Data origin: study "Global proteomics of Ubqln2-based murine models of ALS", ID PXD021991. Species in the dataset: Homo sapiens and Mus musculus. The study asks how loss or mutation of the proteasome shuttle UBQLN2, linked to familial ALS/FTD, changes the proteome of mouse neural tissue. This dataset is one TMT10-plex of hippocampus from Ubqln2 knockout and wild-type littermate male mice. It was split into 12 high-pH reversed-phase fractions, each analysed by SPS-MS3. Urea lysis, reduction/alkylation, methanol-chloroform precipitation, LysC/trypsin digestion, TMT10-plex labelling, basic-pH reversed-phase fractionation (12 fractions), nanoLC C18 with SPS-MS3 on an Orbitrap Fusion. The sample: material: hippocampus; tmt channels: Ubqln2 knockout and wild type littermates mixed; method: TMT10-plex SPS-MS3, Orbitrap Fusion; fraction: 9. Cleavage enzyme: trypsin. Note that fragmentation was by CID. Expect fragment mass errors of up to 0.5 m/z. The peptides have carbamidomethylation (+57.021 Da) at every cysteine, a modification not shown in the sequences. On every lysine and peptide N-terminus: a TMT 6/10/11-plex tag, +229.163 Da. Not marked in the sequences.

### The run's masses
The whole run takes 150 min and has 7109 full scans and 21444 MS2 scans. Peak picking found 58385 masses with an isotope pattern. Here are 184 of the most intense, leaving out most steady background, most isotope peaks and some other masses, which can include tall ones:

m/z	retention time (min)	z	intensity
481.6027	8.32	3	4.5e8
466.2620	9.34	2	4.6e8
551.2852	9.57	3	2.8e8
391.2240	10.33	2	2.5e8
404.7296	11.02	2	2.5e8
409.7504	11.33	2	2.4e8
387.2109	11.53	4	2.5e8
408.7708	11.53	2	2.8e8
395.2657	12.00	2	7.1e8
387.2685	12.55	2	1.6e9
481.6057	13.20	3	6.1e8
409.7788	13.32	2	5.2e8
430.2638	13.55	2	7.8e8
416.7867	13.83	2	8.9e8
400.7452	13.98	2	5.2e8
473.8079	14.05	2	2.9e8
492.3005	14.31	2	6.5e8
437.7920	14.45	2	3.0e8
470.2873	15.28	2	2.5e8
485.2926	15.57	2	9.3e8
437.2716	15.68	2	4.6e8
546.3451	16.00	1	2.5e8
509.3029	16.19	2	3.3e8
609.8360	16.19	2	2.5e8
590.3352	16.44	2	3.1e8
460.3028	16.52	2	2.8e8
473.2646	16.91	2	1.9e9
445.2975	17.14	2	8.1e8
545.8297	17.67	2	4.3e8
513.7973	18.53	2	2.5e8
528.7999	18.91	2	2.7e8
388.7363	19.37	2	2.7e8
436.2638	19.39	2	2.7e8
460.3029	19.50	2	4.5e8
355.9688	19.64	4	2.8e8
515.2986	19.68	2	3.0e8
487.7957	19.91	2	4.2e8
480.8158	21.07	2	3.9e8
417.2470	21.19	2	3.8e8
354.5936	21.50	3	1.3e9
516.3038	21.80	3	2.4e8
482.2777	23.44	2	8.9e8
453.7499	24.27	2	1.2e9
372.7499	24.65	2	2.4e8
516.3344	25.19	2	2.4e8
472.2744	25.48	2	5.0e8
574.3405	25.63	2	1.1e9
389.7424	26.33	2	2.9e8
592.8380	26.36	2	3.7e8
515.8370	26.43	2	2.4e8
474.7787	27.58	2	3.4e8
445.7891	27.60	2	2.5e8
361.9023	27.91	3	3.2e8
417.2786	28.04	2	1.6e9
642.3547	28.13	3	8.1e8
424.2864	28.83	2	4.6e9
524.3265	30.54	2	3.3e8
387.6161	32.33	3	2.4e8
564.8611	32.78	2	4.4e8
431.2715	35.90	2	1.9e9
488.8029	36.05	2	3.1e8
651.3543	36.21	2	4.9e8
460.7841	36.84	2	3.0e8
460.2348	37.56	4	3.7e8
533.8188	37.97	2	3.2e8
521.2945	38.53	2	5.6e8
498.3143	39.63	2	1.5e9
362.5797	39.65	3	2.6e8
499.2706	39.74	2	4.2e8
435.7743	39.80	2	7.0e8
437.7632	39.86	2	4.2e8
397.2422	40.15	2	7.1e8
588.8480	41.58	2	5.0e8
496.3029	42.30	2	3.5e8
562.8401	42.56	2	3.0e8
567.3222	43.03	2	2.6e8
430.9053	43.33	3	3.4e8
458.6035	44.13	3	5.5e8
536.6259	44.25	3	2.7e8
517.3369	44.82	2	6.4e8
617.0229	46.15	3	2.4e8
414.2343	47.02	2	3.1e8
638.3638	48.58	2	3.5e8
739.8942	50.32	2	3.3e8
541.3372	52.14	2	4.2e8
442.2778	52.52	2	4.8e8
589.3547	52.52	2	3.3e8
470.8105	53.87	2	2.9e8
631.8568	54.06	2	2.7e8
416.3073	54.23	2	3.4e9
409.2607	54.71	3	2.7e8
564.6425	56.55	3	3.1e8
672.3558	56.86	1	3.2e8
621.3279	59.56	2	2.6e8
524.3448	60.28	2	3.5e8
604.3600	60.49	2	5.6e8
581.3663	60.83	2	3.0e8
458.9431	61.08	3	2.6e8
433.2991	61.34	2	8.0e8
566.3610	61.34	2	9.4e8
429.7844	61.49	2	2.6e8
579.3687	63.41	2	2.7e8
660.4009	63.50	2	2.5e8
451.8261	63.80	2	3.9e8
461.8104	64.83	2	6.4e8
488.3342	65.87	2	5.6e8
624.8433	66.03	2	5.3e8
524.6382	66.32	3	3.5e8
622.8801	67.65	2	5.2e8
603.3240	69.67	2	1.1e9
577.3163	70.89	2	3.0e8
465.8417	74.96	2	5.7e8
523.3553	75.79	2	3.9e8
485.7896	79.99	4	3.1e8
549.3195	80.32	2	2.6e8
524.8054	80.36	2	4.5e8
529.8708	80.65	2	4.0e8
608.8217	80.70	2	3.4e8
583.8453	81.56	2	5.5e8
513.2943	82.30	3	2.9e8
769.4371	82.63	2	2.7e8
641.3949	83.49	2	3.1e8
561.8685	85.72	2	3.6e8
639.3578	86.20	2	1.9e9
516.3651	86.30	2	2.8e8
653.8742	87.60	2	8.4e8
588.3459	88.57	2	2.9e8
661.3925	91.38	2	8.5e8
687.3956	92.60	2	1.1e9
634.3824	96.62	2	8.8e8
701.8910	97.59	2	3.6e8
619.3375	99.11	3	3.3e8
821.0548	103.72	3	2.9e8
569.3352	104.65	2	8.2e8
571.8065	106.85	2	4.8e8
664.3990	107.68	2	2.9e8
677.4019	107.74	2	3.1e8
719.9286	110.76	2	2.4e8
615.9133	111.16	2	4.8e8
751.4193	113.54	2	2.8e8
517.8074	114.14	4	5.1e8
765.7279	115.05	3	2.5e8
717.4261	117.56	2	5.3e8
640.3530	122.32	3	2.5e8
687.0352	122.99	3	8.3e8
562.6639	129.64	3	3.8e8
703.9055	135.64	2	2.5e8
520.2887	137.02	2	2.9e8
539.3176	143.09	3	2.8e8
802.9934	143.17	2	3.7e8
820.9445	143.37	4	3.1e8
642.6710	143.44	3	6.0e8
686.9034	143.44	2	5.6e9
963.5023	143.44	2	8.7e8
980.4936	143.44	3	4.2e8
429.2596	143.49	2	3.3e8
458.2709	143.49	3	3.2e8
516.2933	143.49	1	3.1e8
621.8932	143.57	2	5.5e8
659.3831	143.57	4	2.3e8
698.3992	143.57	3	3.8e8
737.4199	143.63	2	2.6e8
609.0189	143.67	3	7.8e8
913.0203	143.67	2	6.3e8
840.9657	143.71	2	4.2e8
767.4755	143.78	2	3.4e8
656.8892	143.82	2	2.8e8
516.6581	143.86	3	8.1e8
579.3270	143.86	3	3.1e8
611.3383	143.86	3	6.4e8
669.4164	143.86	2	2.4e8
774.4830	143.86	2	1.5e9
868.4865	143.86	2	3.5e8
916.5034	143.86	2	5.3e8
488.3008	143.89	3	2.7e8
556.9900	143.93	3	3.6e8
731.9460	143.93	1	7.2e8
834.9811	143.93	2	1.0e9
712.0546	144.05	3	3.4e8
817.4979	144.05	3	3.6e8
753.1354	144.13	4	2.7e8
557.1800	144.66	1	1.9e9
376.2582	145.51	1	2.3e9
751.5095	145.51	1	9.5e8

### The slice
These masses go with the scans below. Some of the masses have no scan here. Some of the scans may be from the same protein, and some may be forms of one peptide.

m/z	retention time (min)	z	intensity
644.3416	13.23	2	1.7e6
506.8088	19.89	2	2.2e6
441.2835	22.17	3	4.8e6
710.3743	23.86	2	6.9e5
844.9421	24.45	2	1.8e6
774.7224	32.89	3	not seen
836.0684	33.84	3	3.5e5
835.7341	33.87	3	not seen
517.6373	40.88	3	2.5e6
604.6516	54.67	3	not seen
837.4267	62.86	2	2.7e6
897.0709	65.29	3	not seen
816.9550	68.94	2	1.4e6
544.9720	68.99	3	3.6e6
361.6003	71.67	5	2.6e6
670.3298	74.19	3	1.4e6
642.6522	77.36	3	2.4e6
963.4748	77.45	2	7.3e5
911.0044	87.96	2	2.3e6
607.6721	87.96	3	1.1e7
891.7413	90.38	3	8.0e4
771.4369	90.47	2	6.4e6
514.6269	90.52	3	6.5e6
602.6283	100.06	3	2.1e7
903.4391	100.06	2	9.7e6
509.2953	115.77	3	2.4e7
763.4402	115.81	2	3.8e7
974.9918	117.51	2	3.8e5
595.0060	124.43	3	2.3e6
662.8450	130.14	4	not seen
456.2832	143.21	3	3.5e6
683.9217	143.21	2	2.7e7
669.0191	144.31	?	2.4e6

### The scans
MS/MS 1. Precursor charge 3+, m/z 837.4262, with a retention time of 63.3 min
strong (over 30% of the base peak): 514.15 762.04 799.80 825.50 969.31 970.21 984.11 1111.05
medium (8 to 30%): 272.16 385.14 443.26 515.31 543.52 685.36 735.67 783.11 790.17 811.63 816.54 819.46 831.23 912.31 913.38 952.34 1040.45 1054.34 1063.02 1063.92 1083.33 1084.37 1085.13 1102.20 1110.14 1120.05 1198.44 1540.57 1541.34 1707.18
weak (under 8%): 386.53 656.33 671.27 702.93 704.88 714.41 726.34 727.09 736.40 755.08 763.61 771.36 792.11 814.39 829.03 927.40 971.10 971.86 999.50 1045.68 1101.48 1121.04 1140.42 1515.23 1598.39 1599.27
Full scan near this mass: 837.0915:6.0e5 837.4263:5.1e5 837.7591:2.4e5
Top candidate: NRGNRGSGGGGGGGGQGSTNYGK (90%)
Fragment ions: {"1084.37": "y22^2+", "1083.33": "y8", "543.52": "b9^2+", "811.63": "y5", "656.33": "y12^2+", "714.41": "b15^2+", "1140.42": "y9"}

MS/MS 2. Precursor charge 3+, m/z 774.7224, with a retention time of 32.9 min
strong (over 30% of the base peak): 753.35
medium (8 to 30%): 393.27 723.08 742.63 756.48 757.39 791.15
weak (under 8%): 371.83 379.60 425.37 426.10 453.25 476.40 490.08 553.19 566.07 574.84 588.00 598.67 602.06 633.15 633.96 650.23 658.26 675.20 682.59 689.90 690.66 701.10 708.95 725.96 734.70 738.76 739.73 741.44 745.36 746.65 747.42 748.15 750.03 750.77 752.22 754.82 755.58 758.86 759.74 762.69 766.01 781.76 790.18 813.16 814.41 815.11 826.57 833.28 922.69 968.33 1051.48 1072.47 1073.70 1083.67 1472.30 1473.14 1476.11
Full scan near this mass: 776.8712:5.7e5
Top candidate: no peptide assigned

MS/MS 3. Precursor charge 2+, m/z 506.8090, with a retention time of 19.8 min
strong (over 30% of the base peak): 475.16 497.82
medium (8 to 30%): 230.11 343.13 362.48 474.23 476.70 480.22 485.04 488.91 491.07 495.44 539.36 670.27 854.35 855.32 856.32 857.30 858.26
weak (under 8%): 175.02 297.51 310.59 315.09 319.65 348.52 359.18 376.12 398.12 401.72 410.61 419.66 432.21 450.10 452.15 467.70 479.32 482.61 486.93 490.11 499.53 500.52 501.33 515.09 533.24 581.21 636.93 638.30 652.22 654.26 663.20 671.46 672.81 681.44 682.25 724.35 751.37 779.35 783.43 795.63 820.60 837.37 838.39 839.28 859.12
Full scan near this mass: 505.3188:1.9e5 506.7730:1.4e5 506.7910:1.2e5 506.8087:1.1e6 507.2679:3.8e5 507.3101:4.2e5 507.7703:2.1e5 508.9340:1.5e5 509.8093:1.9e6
Top candidate: IHTGLSR (95%)
Fragment ions: {"497.82": "precursor-H2O^2+", "670.27": "y6", "343.13": "b1", "480.22": "b2", "751.37": "b5", "315.09": "a1", "175.02": "y1", "533.24": "y5", "838.39": "b6", "638.30": "b4", "671.46": "y6 M+1", "652.22": "y6-H2O", "432.21": "y4", "839.28": "b6 M+1", "581.21": "b3", "452.15": "a2"}

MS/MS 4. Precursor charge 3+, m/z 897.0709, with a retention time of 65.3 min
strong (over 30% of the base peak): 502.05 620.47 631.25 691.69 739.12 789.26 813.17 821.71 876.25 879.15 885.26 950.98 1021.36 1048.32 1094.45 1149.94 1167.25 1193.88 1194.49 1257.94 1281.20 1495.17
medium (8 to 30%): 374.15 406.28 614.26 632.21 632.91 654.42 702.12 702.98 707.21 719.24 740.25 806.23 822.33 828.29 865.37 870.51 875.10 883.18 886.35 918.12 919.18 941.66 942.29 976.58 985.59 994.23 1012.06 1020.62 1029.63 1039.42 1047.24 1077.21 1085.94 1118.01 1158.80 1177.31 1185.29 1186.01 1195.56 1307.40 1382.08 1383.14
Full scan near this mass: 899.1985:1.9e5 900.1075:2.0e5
Top candidate: NLYSCGDQNTLM(ox)EESAEQAQR (99%)
Fragment ions: {"1194.49": "y10", "1193.88": "b19^2+", "821.71": "b12^2+", "789.26": "y7", "620.47": "b3", "1094.45": "b17^2+", "691.69": "b10^2+", "502.05": "y4", "950.98": "b14^2+", "1021.36": "b7-H2O or b16-H2O^2+", "1257.94": "b20^2+", "631.25": "y5", "1167.25": "b8", "994.23": "b15^2+", "374.15": "y3", "702.12": "y6", "1158.80": "b18^2+", "985.59": "b15-H2O^2+", "632.21": "y5 M+1", "918.12": "y8", "1047.24": "y9", "707.21": "b4", "654.42": "y11^2+", "702.98": "y6 M+1", "614.26": "y5-NH3", "1307.40": "y11", "1195.56": "y10 M+1", "919.18": "y8 M+1", "883.18": "y15^2+", "1039.42": "b7"}

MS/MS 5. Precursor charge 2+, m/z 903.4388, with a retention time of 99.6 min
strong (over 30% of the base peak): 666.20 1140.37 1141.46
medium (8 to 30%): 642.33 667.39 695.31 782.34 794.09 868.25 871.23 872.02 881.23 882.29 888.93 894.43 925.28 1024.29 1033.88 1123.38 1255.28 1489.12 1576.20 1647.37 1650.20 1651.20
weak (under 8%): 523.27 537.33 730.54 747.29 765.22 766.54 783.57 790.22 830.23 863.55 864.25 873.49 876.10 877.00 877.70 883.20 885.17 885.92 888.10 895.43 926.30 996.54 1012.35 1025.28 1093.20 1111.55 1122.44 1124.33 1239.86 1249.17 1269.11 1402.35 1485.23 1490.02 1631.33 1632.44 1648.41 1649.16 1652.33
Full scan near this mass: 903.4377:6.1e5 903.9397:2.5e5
Top candidate: SSFDQMVSGTSFQR (99%)
Fragment ions: {"666.20": "b4", "1140.37": "y10", "1141.46": "y10 M+1", "881.23": "y8", "782.34": "y7", "925.28": "b6", "894.43": "precursor-H2O^2+", "1024.29": "b7", "667.39": "b4 M+1", "1123.38": "y10-NH3", "882.29": "y8 M+1", "794.09": "b5", "1255.28": "y11", "695.31": "y6", "1124.33": "y10-NH3 M+1", "1402.35": "y12", "1122.44": "y10-H2O", "1025.28": "b7 M+1", "523.27": "a3", "765.22": "y7-NH3", "1012.35": "y9", "1111.55": "b8", "864.25": "y8-NH3", "926.30": "b6 M+1"}

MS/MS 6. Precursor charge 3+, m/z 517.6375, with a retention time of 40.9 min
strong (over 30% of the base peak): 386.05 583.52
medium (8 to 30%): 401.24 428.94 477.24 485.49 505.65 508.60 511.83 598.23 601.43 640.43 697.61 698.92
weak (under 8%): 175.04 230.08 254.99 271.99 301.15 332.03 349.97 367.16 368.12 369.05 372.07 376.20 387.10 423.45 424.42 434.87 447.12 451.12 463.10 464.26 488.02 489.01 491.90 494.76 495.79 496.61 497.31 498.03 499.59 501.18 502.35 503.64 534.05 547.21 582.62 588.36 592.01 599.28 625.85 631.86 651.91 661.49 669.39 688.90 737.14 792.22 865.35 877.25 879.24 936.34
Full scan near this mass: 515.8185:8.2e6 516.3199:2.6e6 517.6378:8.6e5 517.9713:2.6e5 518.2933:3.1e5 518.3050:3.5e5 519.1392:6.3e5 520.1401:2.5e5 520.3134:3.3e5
Top candidate: AAIIAQRPDNPR (99%)
Fragment ions: {"583.52": "b9^2+", "386.05": "y3", "598.23": "y5", "640.43": "b10^2+", "485.49": "b3", "477.24": "y8^2+ or b7^2+", "511.83": "precursor-H2O^3+", "688.90": "b11^2+", "175.04": "y1", "599.28": "y5 M+1", "387.10": "y3 M+1", "501.18": "y4", "271.99": "y2", "669.39": "b5", "625.85": "y11^2+", "372.07": "b2", "301.15": "b1", "502.35": "y4 M+1"}

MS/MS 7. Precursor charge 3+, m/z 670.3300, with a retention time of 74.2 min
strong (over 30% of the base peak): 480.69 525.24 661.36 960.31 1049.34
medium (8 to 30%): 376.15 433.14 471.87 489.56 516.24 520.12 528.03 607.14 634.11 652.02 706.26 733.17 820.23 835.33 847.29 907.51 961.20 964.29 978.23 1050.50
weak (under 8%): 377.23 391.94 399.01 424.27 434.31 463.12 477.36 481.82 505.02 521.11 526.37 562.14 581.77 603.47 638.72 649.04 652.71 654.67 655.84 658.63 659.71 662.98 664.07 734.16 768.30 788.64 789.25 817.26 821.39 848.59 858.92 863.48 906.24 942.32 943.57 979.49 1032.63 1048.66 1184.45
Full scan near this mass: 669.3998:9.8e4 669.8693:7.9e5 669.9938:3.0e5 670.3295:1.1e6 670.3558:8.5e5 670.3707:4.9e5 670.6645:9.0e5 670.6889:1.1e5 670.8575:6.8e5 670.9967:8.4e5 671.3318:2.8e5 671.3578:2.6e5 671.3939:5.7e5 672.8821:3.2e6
Top candidate: VSMNGEMAPGDEEGK (99%)
Fragment ions: {"480.69": "y7^2+", "1049.34": "b8", "661.36": "b4", "525.24": "b8^2+", "960.31": "y7", "433.14": "y2", "516.24": "y8^2+ or b8-H2O^2+", "1050.50": "b8 M+1", "489.56": "b7^2+", "376.15": "y1", "978.23": "b7", "847.29": "b6", "961.20": "y7 M+1", "434.31": "y2 M+1", "562.14": "y3", "659.71": "b11^2+", "377.23": "y1 M+1", "581.77": "y9^2+", "817.26": "b14^2+", "942.32": "y7-H2O"}

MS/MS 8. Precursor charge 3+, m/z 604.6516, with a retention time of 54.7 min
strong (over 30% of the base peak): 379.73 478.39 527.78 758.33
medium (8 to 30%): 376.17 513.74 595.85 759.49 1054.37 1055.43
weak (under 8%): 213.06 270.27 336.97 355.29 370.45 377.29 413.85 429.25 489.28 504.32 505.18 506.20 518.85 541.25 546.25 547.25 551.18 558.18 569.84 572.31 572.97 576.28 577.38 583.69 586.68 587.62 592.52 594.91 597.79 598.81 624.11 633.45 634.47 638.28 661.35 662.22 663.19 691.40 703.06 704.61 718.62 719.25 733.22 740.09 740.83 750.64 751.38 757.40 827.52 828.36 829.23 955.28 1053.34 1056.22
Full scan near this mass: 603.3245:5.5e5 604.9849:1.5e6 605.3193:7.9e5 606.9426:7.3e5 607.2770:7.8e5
Top candidate: PCHSDEVPDGIK (99%)
Fragment ions: {"527.78": "b7^2+", "379.73": "y5^2+", "758.33": "y5", "478.39": "b6^2+", "1054.37": "b7", "376.17": "y1", "759.49": "y5 M+1", "1055.43": "b7 M+1", "546.25": "y3", "662.22": "b10^2+", "576.28": "b8^2+", "594.91": "y9^2+", "661.35": "y4", "489.28": "y2", "377.29": "y1 M+1", "624.11": "b3", "955.28": "b6", "429.25": "y6^2+", "547.25": "y3 M+1"}

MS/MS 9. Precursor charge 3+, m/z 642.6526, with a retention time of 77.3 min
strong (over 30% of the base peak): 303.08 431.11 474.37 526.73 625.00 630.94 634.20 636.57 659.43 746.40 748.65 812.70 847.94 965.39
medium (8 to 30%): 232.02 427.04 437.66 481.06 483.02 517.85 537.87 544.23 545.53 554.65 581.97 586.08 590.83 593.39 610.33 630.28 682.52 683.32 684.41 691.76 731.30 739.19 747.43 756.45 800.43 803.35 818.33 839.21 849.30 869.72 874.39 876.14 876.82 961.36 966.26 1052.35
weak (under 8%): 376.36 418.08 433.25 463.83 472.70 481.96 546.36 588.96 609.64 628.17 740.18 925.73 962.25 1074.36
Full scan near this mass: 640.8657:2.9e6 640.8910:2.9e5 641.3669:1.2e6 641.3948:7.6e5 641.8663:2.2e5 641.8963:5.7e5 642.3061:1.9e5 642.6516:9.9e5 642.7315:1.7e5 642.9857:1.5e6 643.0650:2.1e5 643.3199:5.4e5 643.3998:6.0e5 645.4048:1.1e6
Top candidate: LSDGESFSQSDLQAGR (99%)
Fragment ions: {"847.94": "b14^2+", "748.65": "y14^2+ or b12^2+", "634.20": "b10^2+", "746.40": "y7", "636.57": "precursor-H2O^3+", "659.43": "y6", "526.73": "b8^2+", "965.39": "b7", "303.08": "y3", "431.11": "y4", "812.70": "b13^2+", "818.33": "b6", "544.23": "y5", "691.76": "b11^2+ or y13^2+", "731.30": "b5", "232.02": "y2", "590.83": "b9^2+", "517.85": "b8-H2O^2+", "874.39": "y8", "961.36": "y9", "437.66": "y8^2+", "1052.35": "b8", "747.43": "y7 M+1", "481.06": "y9^2+", "803.35": "b13-H2O^2+", "554.65": "y10^2+", "966.26": "b7 M+1", "876.82": "b15^2+", "962.25": "y9 M+1"}

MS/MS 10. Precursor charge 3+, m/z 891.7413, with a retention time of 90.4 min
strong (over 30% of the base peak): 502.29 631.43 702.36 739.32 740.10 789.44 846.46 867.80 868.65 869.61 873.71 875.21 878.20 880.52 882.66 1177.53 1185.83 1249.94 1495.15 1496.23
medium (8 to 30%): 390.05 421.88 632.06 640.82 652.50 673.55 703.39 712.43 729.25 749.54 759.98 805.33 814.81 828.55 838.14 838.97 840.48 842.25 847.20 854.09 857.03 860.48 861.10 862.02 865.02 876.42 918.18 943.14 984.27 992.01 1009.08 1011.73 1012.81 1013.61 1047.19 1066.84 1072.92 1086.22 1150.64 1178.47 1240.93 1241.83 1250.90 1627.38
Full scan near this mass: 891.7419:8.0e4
Against scan 4, this peptide measures about 15.99 Da lighter. Recurring here: that scan's y4, y5, y6 and y7. Moved by the same mass, divided by the ion's charge: that scan's b14^2+ to 943.14, b19^2+ to 1185.83, b20^2+ to 1249.94, y15^2+ to 875.21.
Top candidate: NLYSCGDQNTLMEESAEQAQR (90%)
Fragment ions: {"1185.83": "b19^2+", "739.32": "b11-H2O^2+", "702.36": "y6", "1249.94": "b20^2+", "789.44": "y7", "502.29": "y4", "875.21": "y15^2+", "878.20": "b13^2+", "631.43": "y5", "943.14": "b14^2+", "703.39": "y6 M+1", "1150.64": "b18^2+ or b8-NH3", "984.27": "y17^2+"}

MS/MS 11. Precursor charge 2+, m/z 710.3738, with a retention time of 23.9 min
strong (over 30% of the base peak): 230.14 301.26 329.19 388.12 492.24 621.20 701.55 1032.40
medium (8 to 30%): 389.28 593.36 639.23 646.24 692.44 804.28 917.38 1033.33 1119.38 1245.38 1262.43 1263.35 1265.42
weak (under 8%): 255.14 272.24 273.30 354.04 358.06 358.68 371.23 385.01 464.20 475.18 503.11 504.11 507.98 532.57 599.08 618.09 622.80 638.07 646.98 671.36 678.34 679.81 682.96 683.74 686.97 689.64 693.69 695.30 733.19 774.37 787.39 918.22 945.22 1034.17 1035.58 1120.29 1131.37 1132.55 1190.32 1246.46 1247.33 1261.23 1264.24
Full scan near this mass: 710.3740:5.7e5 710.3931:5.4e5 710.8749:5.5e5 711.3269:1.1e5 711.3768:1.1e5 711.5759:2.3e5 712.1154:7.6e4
Top candidate: ASSGNSALDVNR (99%)
Fragment ions: {"1032.40": "y10", "701.55": "precursor-H2O^2+", "388.12": "y3 or b2", "301.26": "b1", "1033.33": "y10 M+1", "1119.38": "y11", "646.24": "b5", "1245.38": "b11", "804.28": "b7", "917.38": "b8", "1120.29": "y11 M+1", "1131.37": "b10", "918.22": "b8 M+1", "1246.46": "b11 M+1", "774.37": "y7", "504.11": "a4", "733.19": "b6", "1132.55": "b10 M+1", "475.18": "b3", "503.11": "y4"}

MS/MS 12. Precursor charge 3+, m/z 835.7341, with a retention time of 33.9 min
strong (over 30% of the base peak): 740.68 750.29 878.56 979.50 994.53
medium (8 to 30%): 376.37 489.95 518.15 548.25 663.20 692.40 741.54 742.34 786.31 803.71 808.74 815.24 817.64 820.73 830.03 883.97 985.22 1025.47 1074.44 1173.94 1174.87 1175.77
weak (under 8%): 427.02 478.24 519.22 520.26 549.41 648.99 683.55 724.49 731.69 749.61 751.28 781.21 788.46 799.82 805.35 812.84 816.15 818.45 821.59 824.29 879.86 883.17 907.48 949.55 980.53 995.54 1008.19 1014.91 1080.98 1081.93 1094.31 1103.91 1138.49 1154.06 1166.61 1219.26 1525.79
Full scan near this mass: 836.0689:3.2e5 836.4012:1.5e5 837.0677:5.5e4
Top candidate: AGCPPGNPTAGRN(deam)CDSDATK (98%)
Fragment ions: {"878.56": "b15^2+", "979.50": "b17^2+", "740.68": "b13^2+", "994.53": "y17^2+", "750.29": "y5", "1025.47": "y7", "548.25": "y3", "518.15": "b3", "1074.44": "y18^2+", "376.37": "y1", "820.73": "b14^2+", "663.20": "y4", "830.03": "precursor-H2O^3+", "883.17": "b7", "683.55": "b12^2+", "549.41": "y3 M+1", "1014.91": "b18^2+", "519.22": "b3 M+1", "1525.79": "y12"}

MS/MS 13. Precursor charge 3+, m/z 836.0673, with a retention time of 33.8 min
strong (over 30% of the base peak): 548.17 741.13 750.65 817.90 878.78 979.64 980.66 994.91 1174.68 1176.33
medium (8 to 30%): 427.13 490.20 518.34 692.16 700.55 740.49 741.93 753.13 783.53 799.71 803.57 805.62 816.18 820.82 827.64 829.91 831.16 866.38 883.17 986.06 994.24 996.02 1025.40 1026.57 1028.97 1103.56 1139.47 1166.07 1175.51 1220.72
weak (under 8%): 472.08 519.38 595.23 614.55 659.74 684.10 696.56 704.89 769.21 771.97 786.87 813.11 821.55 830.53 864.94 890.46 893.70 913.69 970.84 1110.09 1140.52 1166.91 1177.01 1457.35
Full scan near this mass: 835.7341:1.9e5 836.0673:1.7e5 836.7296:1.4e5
Top candidate: AGCPPGNPTAGRN(deam)CDSDATK via the M+1 peak (30%)
Fragment ions: {"878.78": "b15^2+", "994.91": "y17^2+", "979.64": "b17^2+", "750.65": "y5", "548.17": "y3", "741.13": "b13^2+", "829.91": "precursor-H2O^3+", "1025.40": "y7", "518.34": "b3", "820.82": "b14^2+", "490.20": "a3", "1026.57": "y7 M+1", "866.38": "b7-NH3", "519.38": "b3 M+1"}

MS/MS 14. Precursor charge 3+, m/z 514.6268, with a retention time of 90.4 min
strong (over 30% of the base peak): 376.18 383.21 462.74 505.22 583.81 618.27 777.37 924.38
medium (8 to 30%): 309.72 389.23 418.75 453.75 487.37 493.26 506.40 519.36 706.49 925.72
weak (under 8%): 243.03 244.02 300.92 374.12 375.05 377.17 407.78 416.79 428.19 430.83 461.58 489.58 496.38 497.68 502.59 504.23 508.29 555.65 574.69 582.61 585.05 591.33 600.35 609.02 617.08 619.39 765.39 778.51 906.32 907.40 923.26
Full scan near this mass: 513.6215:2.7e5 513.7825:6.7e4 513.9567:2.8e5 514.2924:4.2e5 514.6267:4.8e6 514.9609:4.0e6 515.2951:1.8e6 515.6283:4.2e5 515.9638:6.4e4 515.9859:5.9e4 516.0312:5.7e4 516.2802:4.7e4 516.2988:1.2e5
Top candidate: VVYDAM(ox)IEK (99%)
Fragment ions: {"505.22": "y2", "462.74": "b6^2+", "924.38": "b6", "583.81": "b8^2+", "376.18": "y1", "618.27": "y3", "383.21": "y4^2+", "777.37": "b5", "309.72": "y3^2+", "519.36": "b7^2+", "453.75": "b6-H2O^2+", "506.40": "y2 M+1", "389.23": "b5^2+", "706.49": "b4", "418.75": "y5^2+", "778.51": "b5 M+1", "574.69": "b8-H2O^2+", "906.32": "b6-H2O", "619.39": "y3 M+1", "377.17": "y1 M+1", "907.40": "b6-H2O M+1", "374.12": "y4-H2O^2+", "591.33": "b3", "600.35": "y3-H2O", "428.19": "b2", "765.39": "y4"}

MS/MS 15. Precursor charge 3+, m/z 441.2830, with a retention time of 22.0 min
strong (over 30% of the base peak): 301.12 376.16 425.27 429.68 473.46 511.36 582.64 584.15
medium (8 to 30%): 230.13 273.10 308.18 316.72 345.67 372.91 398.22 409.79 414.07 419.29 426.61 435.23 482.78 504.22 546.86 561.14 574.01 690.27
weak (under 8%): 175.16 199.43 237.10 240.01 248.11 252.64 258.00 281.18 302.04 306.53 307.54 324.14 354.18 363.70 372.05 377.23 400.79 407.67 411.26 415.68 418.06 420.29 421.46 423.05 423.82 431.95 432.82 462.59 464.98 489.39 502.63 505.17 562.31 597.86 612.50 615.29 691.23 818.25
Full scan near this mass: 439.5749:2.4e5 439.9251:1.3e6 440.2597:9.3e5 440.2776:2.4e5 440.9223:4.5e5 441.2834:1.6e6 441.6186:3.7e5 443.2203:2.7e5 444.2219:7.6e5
Top candidate: APPPTRPK (90%)
Fragment ions: {"511.36": "y7^2+", "473.46": "y2", "376.16": "y1", "301.12": "b1", "425.27": "b6^2+", "435.23": "precursor-H2O^3+", "398.22": "b2", "273.10": "a1", "414.07": "y5^2+", "377.23": "y1 M+1"}

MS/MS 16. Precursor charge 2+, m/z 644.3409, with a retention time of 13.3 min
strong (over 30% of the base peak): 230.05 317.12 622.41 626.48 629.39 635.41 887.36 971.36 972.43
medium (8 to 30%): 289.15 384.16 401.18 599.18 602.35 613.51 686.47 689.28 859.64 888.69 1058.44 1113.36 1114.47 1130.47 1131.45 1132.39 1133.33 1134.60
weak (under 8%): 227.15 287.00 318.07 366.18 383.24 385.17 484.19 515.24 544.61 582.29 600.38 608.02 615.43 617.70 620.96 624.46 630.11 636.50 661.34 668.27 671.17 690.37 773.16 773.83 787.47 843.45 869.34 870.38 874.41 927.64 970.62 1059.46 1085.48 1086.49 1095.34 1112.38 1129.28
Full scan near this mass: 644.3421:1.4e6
Top candidate: SPTSSPTPQ(deam)R (98%)
Fragment ions: {"971.36": "y9", "635.41": "precursor-H2O^2+", "317.12": "b1", "972.43": "y9 M+1", "887.36": "b7", "1113.36": "b9", "384.16": "y3-NH3", "689.28": "b5", "289.15": "a1", "1114.47": "b9 M+1", "599.18": "y5", "602.35": "b4", "401.18": "y3", "690.37": "b5 M+1", "515.24": "b3", "600.38": "y5 M+1", "874.41": "y8", "668.27": "y6-H2O", "582.29": "y5-NH3", "661.34": "a5", "869.34": "b7-H2O", "484.19": "y4-H2O", "1085.48": "a9", "287.00": "y2-NH3", "385.17": "y3-NH3 M+1"}

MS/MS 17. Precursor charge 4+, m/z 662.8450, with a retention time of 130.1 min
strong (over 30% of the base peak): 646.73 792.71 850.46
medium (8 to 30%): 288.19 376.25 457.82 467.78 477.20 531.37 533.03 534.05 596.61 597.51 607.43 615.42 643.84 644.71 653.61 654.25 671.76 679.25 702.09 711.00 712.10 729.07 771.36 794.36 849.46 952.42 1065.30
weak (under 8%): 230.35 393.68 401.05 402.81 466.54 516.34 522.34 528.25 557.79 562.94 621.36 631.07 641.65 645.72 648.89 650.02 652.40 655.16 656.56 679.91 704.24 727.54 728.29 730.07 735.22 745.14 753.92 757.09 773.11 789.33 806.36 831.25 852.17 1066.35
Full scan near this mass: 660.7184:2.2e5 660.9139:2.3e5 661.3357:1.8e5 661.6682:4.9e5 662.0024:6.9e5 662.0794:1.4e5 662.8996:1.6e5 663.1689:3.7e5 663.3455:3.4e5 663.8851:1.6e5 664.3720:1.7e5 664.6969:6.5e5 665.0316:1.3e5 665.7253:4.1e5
Top candidate: SLNSASYLYEVMEQPHHGK (99%)
Fragment ions: {"646.73": "y9^2+", "792.71": "y11^2+", "711.00": "y10^2+", "729.07": "b11^2+", "771.36": "b6-H2O", "531.37": "y7^2+", "679.25": "b10^2+", "952.42": "b7", "794.36": "b12^2+", "376.25": "y1", "402.81": "y5^2+", "789.33": "b6", "516.34": "a3"}

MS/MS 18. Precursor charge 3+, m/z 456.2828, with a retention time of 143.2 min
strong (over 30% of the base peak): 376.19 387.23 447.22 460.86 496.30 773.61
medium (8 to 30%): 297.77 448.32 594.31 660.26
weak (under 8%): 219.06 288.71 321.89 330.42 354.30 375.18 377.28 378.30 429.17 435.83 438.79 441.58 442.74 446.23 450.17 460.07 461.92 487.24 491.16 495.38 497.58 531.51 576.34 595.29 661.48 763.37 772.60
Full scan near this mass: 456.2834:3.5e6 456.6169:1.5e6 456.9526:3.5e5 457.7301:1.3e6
Top candidate: SLTELFAK (99%)
Fragment ions: {"496.30": "b7^2+", "447.22": "y2", "460.86": "b6^2+", "376.19": "y1", "387.23": "b5^2+", "660.26": "b4", "594.31": "y3", "297.77": "y3^2+", "448.32": "y2 M+1", "595.29": "y3 M+1", "377.28": "y1 M+1", "354.30": "y4^2+", "450.17": "precursor-H2O^3+", "429.17": "y2-H2O"}

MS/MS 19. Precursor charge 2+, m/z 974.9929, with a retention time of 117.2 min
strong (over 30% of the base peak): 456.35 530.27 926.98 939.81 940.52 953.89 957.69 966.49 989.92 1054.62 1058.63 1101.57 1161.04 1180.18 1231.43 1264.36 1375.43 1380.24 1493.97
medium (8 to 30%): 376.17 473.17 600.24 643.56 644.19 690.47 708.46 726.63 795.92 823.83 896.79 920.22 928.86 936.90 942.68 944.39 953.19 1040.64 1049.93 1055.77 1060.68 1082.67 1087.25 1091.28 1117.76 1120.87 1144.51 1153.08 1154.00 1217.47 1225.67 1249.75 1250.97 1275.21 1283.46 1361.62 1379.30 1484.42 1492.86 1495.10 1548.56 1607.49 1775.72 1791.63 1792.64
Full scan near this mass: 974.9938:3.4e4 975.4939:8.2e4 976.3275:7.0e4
Top candidate: no confident match

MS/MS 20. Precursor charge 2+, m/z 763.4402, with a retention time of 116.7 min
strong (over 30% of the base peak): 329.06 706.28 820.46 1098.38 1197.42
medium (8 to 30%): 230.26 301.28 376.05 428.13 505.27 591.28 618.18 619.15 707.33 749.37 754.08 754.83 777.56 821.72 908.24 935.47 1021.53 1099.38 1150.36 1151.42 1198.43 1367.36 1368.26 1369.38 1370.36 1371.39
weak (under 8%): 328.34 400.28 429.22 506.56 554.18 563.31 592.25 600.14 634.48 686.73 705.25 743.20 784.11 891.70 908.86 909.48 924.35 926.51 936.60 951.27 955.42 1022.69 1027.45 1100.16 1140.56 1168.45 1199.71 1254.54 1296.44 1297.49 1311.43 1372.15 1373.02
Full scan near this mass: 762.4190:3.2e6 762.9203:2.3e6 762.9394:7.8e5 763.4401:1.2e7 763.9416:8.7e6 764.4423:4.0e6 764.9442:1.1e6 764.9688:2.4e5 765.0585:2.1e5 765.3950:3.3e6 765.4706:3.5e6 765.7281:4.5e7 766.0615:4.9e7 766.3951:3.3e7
Compared with scan 14, the neutral mass is about 15.99 Da lighter. Recurring here: that scan's b2, b3, b4, y1, y2 and y3. Moved by the same mass: that scan's b6 to 908.24, y4 to 749.37.
Top candidate: VVYDAMIEK (99%)
Fragment ions: {"706.28": "b4", "820.46": "y5", "1098.38": "y7", "1197.42": "y8", "329.06": "b1", "1198.43": "y8 M+1", "505.27": "y2", "376.05": "y1", "428.13": "b2", "935.47": "y6", "1021.53": "b7", "1099.38": "y7 M+1", "1150.36": "b8", "908.24": "b6", "618.18": "y3", "707.33": "b4 M+1", "749.37": "y4", "591.28": "b3", "301.28": "a1", "1151.42": "b8 M+1", "754.08": "precursor-H2O^2+", "563.31": "a3", "936.60": "y6 M+1", "592.25": "b3 M+1", "600.14": "y3-H2O", "400.28": "a2", "1022.69": "b7 M+1", "429.22": "b2 M+1"}

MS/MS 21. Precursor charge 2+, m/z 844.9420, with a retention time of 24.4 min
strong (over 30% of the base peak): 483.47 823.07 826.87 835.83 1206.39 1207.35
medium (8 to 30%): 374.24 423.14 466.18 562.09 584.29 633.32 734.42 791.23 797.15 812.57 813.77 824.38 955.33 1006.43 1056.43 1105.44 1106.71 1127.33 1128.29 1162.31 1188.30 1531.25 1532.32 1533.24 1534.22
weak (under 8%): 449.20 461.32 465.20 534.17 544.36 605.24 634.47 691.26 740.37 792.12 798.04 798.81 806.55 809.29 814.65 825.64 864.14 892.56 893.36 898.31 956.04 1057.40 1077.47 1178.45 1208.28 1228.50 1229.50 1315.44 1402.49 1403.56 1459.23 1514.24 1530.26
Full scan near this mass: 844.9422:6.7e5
Top candidate: GSSTATGTGGVTPPGGR (99%)
Fragment ions: {"1206.39": "b12", "483.47": "y5", "835.83": "precursor-H2O^2+", "1207.35": "b12 M+1", "1105.44": "b11", "466.18": "y5-NH3", "1056.43": "y12", "1006.43": "b10", "955.33": "y11", "1127.33": "y13", "562.09": "b4", "1188.30": "b12-H2O", "584.29": "y6", "633.32": "b5", "797.15": "y9", "734.42": "b6", "1128.29": "y13 M+1", "791.23": "b7", "374.24": "b2", "534.17": "a4", "892.56": "b8", "1402.49": "y16", "1315.44": "y15", "1178.45": "a12", "1057.40": "y12 M+1", "461.32": "b3", "898.31": "y10", "465.20": "y5-H2O", "544.36": "b4-H2O", "634.47": "b5 M+1", "740.37": "y8", "798.04": "y9 M+1", "1077.47": "a11", "1228.50": "y14", "792.12": "b7 M+1", "1229.50": "y14 M+1", "605.24": "a5", "1403.56": "y16 M+1"}

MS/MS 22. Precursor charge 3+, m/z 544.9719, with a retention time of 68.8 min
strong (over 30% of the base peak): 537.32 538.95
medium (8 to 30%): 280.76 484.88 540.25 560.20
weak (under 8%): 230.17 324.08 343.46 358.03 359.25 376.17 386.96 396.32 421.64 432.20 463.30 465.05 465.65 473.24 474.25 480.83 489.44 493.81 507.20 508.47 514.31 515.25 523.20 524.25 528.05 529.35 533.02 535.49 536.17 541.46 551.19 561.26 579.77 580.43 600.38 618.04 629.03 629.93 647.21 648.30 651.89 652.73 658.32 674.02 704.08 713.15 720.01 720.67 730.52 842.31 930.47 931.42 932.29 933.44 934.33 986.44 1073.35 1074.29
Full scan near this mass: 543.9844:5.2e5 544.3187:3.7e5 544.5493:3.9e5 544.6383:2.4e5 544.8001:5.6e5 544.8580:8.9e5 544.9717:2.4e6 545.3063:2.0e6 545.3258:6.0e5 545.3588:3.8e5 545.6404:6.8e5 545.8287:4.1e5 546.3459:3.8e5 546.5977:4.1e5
Top candidate: FAPPAESGSPSK (98%)
Fragment ions: {"538.95": "precursor-H2O^3+", "537.32": "b9^2+", "560.20": "y3", "280.76": "y3^2+", "484.88": "b8-H2O^2+", "1073.35": "b9", "493.81": "b8^2+", "376.17": "y1", "561.26": "y3 M+1", "463.30": "y2", "421.64": "b6^2+", "324.08": "y4^2+", "842.31": "b6", "647.21": "y4", "1074.29": "b9 M+1"}

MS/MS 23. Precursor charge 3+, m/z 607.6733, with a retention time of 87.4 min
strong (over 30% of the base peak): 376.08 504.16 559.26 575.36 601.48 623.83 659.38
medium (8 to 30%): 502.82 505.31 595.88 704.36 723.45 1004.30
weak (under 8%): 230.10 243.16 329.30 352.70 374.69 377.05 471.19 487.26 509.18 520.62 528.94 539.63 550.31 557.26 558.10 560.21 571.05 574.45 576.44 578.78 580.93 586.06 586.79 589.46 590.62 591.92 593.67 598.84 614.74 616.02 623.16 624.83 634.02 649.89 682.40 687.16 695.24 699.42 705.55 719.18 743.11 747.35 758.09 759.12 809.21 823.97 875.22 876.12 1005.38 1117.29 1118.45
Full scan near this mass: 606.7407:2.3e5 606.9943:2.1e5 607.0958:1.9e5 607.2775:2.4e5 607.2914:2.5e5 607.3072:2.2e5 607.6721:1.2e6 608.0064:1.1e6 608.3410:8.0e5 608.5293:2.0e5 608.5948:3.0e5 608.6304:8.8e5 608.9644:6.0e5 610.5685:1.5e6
Top candidate: ETSSLQELEAQK (99%)
Fragment ions: {"659.38": "b10^2+", "623.83": "b9^2+", "559.26": "b8^2+", "376.08": "y1", "504.16": "y2", "575.36": "y3", "601.48": "precursor-H2O^3+", "502.82": "b7^2+", "704.36": "y4", "723.45": "b11^2+", "505.31": "y2 M+1", "1004.30": "b7", "875.22": "b6", "377.05": "y1 M+1", "747.35": "b5", "1005.38": "b7 M+1", "1117.29": "b8", "576.44": "y3 M+1", "1118.45": "b8 M+1", "705.55": "y4 M+1", "634.02": "b4", "876.12": "b6 M+1"}

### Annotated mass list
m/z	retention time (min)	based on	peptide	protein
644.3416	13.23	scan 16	SPTSSPTPQ(deam)R	Dnm1
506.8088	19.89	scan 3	IHTGLSR	Ogdhl
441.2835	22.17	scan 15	APPPTRPK	Raph1
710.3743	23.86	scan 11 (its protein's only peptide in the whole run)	ASSGNSALDVNR	Pdzd4 (rests on one peptide)
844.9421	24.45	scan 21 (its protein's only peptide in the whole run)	GSSTATGTGGVTPPGGR	Mctp1 (rests on one peptide)
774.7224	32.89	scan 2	unknown	-
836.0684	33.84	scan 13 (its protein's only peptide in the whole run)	AGCPPGNPTAGRN(deam)CDSDATK via the M+1 peak (only a guess)	Wars1, if the peptide is right (rests on one peptide)
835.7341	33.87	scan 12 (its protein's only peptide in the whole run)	AGCPPGNPTAGRN(deam)CDSDATK	Wars1 (rests on one peptide)
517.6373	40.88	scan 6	AAIIAQRPDNPR	Dbn1
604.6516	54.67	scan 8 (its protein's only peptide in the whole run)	PCHSDEVPDGIK	Ero1a (rests on one peptide)
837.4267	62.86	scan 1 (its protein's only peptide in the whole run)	NRGNRGSGGGGGGGGQGSTNYGK	HNRNPAB (rests on one peptide)
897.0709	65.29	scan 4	NLYSCGDQNTLM(ox)EESAEQAQR	Dnm1
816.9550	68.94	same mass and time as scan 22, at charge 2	FAPPAESGSPSK	Raph1
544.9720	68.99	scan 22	FAPPAESGSPSK	Raph1
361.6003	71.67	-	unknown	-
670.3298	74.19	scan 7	VSMNGEMAPGDEEGK	Limch1
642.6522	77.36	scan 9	LSDGESFSQSDLQAGR	Cspg4
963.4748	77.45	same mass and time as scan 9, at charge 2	LSDGESFSQSDLQAGR	Cspg4
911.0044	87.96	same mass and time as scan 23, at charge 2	ETSSLQELEAQK	Eps15l1
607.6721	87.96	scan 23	ETSSLQELEAQK	Eps15l1
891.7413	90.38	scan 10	NLYSCGDQNTLMEESAEQAQR	Dnm1
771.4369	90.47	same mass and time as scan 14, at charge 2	VVYDAM(ox)IEK	Ptprz1
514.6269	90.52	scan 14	VVYDAM(ox)IEK	Ptprz1
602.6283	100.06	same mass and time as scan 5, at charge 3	SSFDQMVSGTSFQR	Ogdhl
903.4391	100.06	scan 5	SSFDQMVSGTSFQR	Ogdhl
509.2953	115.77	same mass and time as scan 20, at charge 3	VVYDAMIEK	Ptprz1
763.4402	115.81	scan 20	VVYDAMIEK	Ptprz1
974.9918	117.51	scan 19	unknown	-
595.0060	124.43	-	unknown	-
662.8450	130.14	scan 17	SLNSASYLYEVMEQPHHGK	Cspg4
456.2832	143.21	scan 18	SLTELFAK	Trnt1
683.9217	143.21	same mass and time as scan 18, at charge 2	SLTELFAK	Trnt1
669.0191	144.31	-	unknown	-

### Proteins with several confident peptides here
- Scans 3 and 5: 2 peptides of 2-oxoglutarate dehydrogenase-like, mitochondrial (Ogdhl, E9Q7L0). These scans cover residues 637-643 and 875-888 of its 1029 residues.
- Scans 4, 10 and 16: 2 peptides of Dynamin-1 (Dnm1, P39053). These scans cover residues 704-724 and 774-783 of its 867 residues.
- Scans 9 and 17: 2 peptides of Chondroitin sulfate proteoglycan 4 (Cspg4, Q8VHY0). These scans cover residues 846-861 and 931-949 of its 2327 residues.
- Scans 15 and 22: 2 peptides of Ras association (RalGDS/AF-6) and pleckstrin homology domains 1 (Raph1, F2Z3U3). These scans cover residues 1019-1030 and 1134-1141 of its 1266 residues.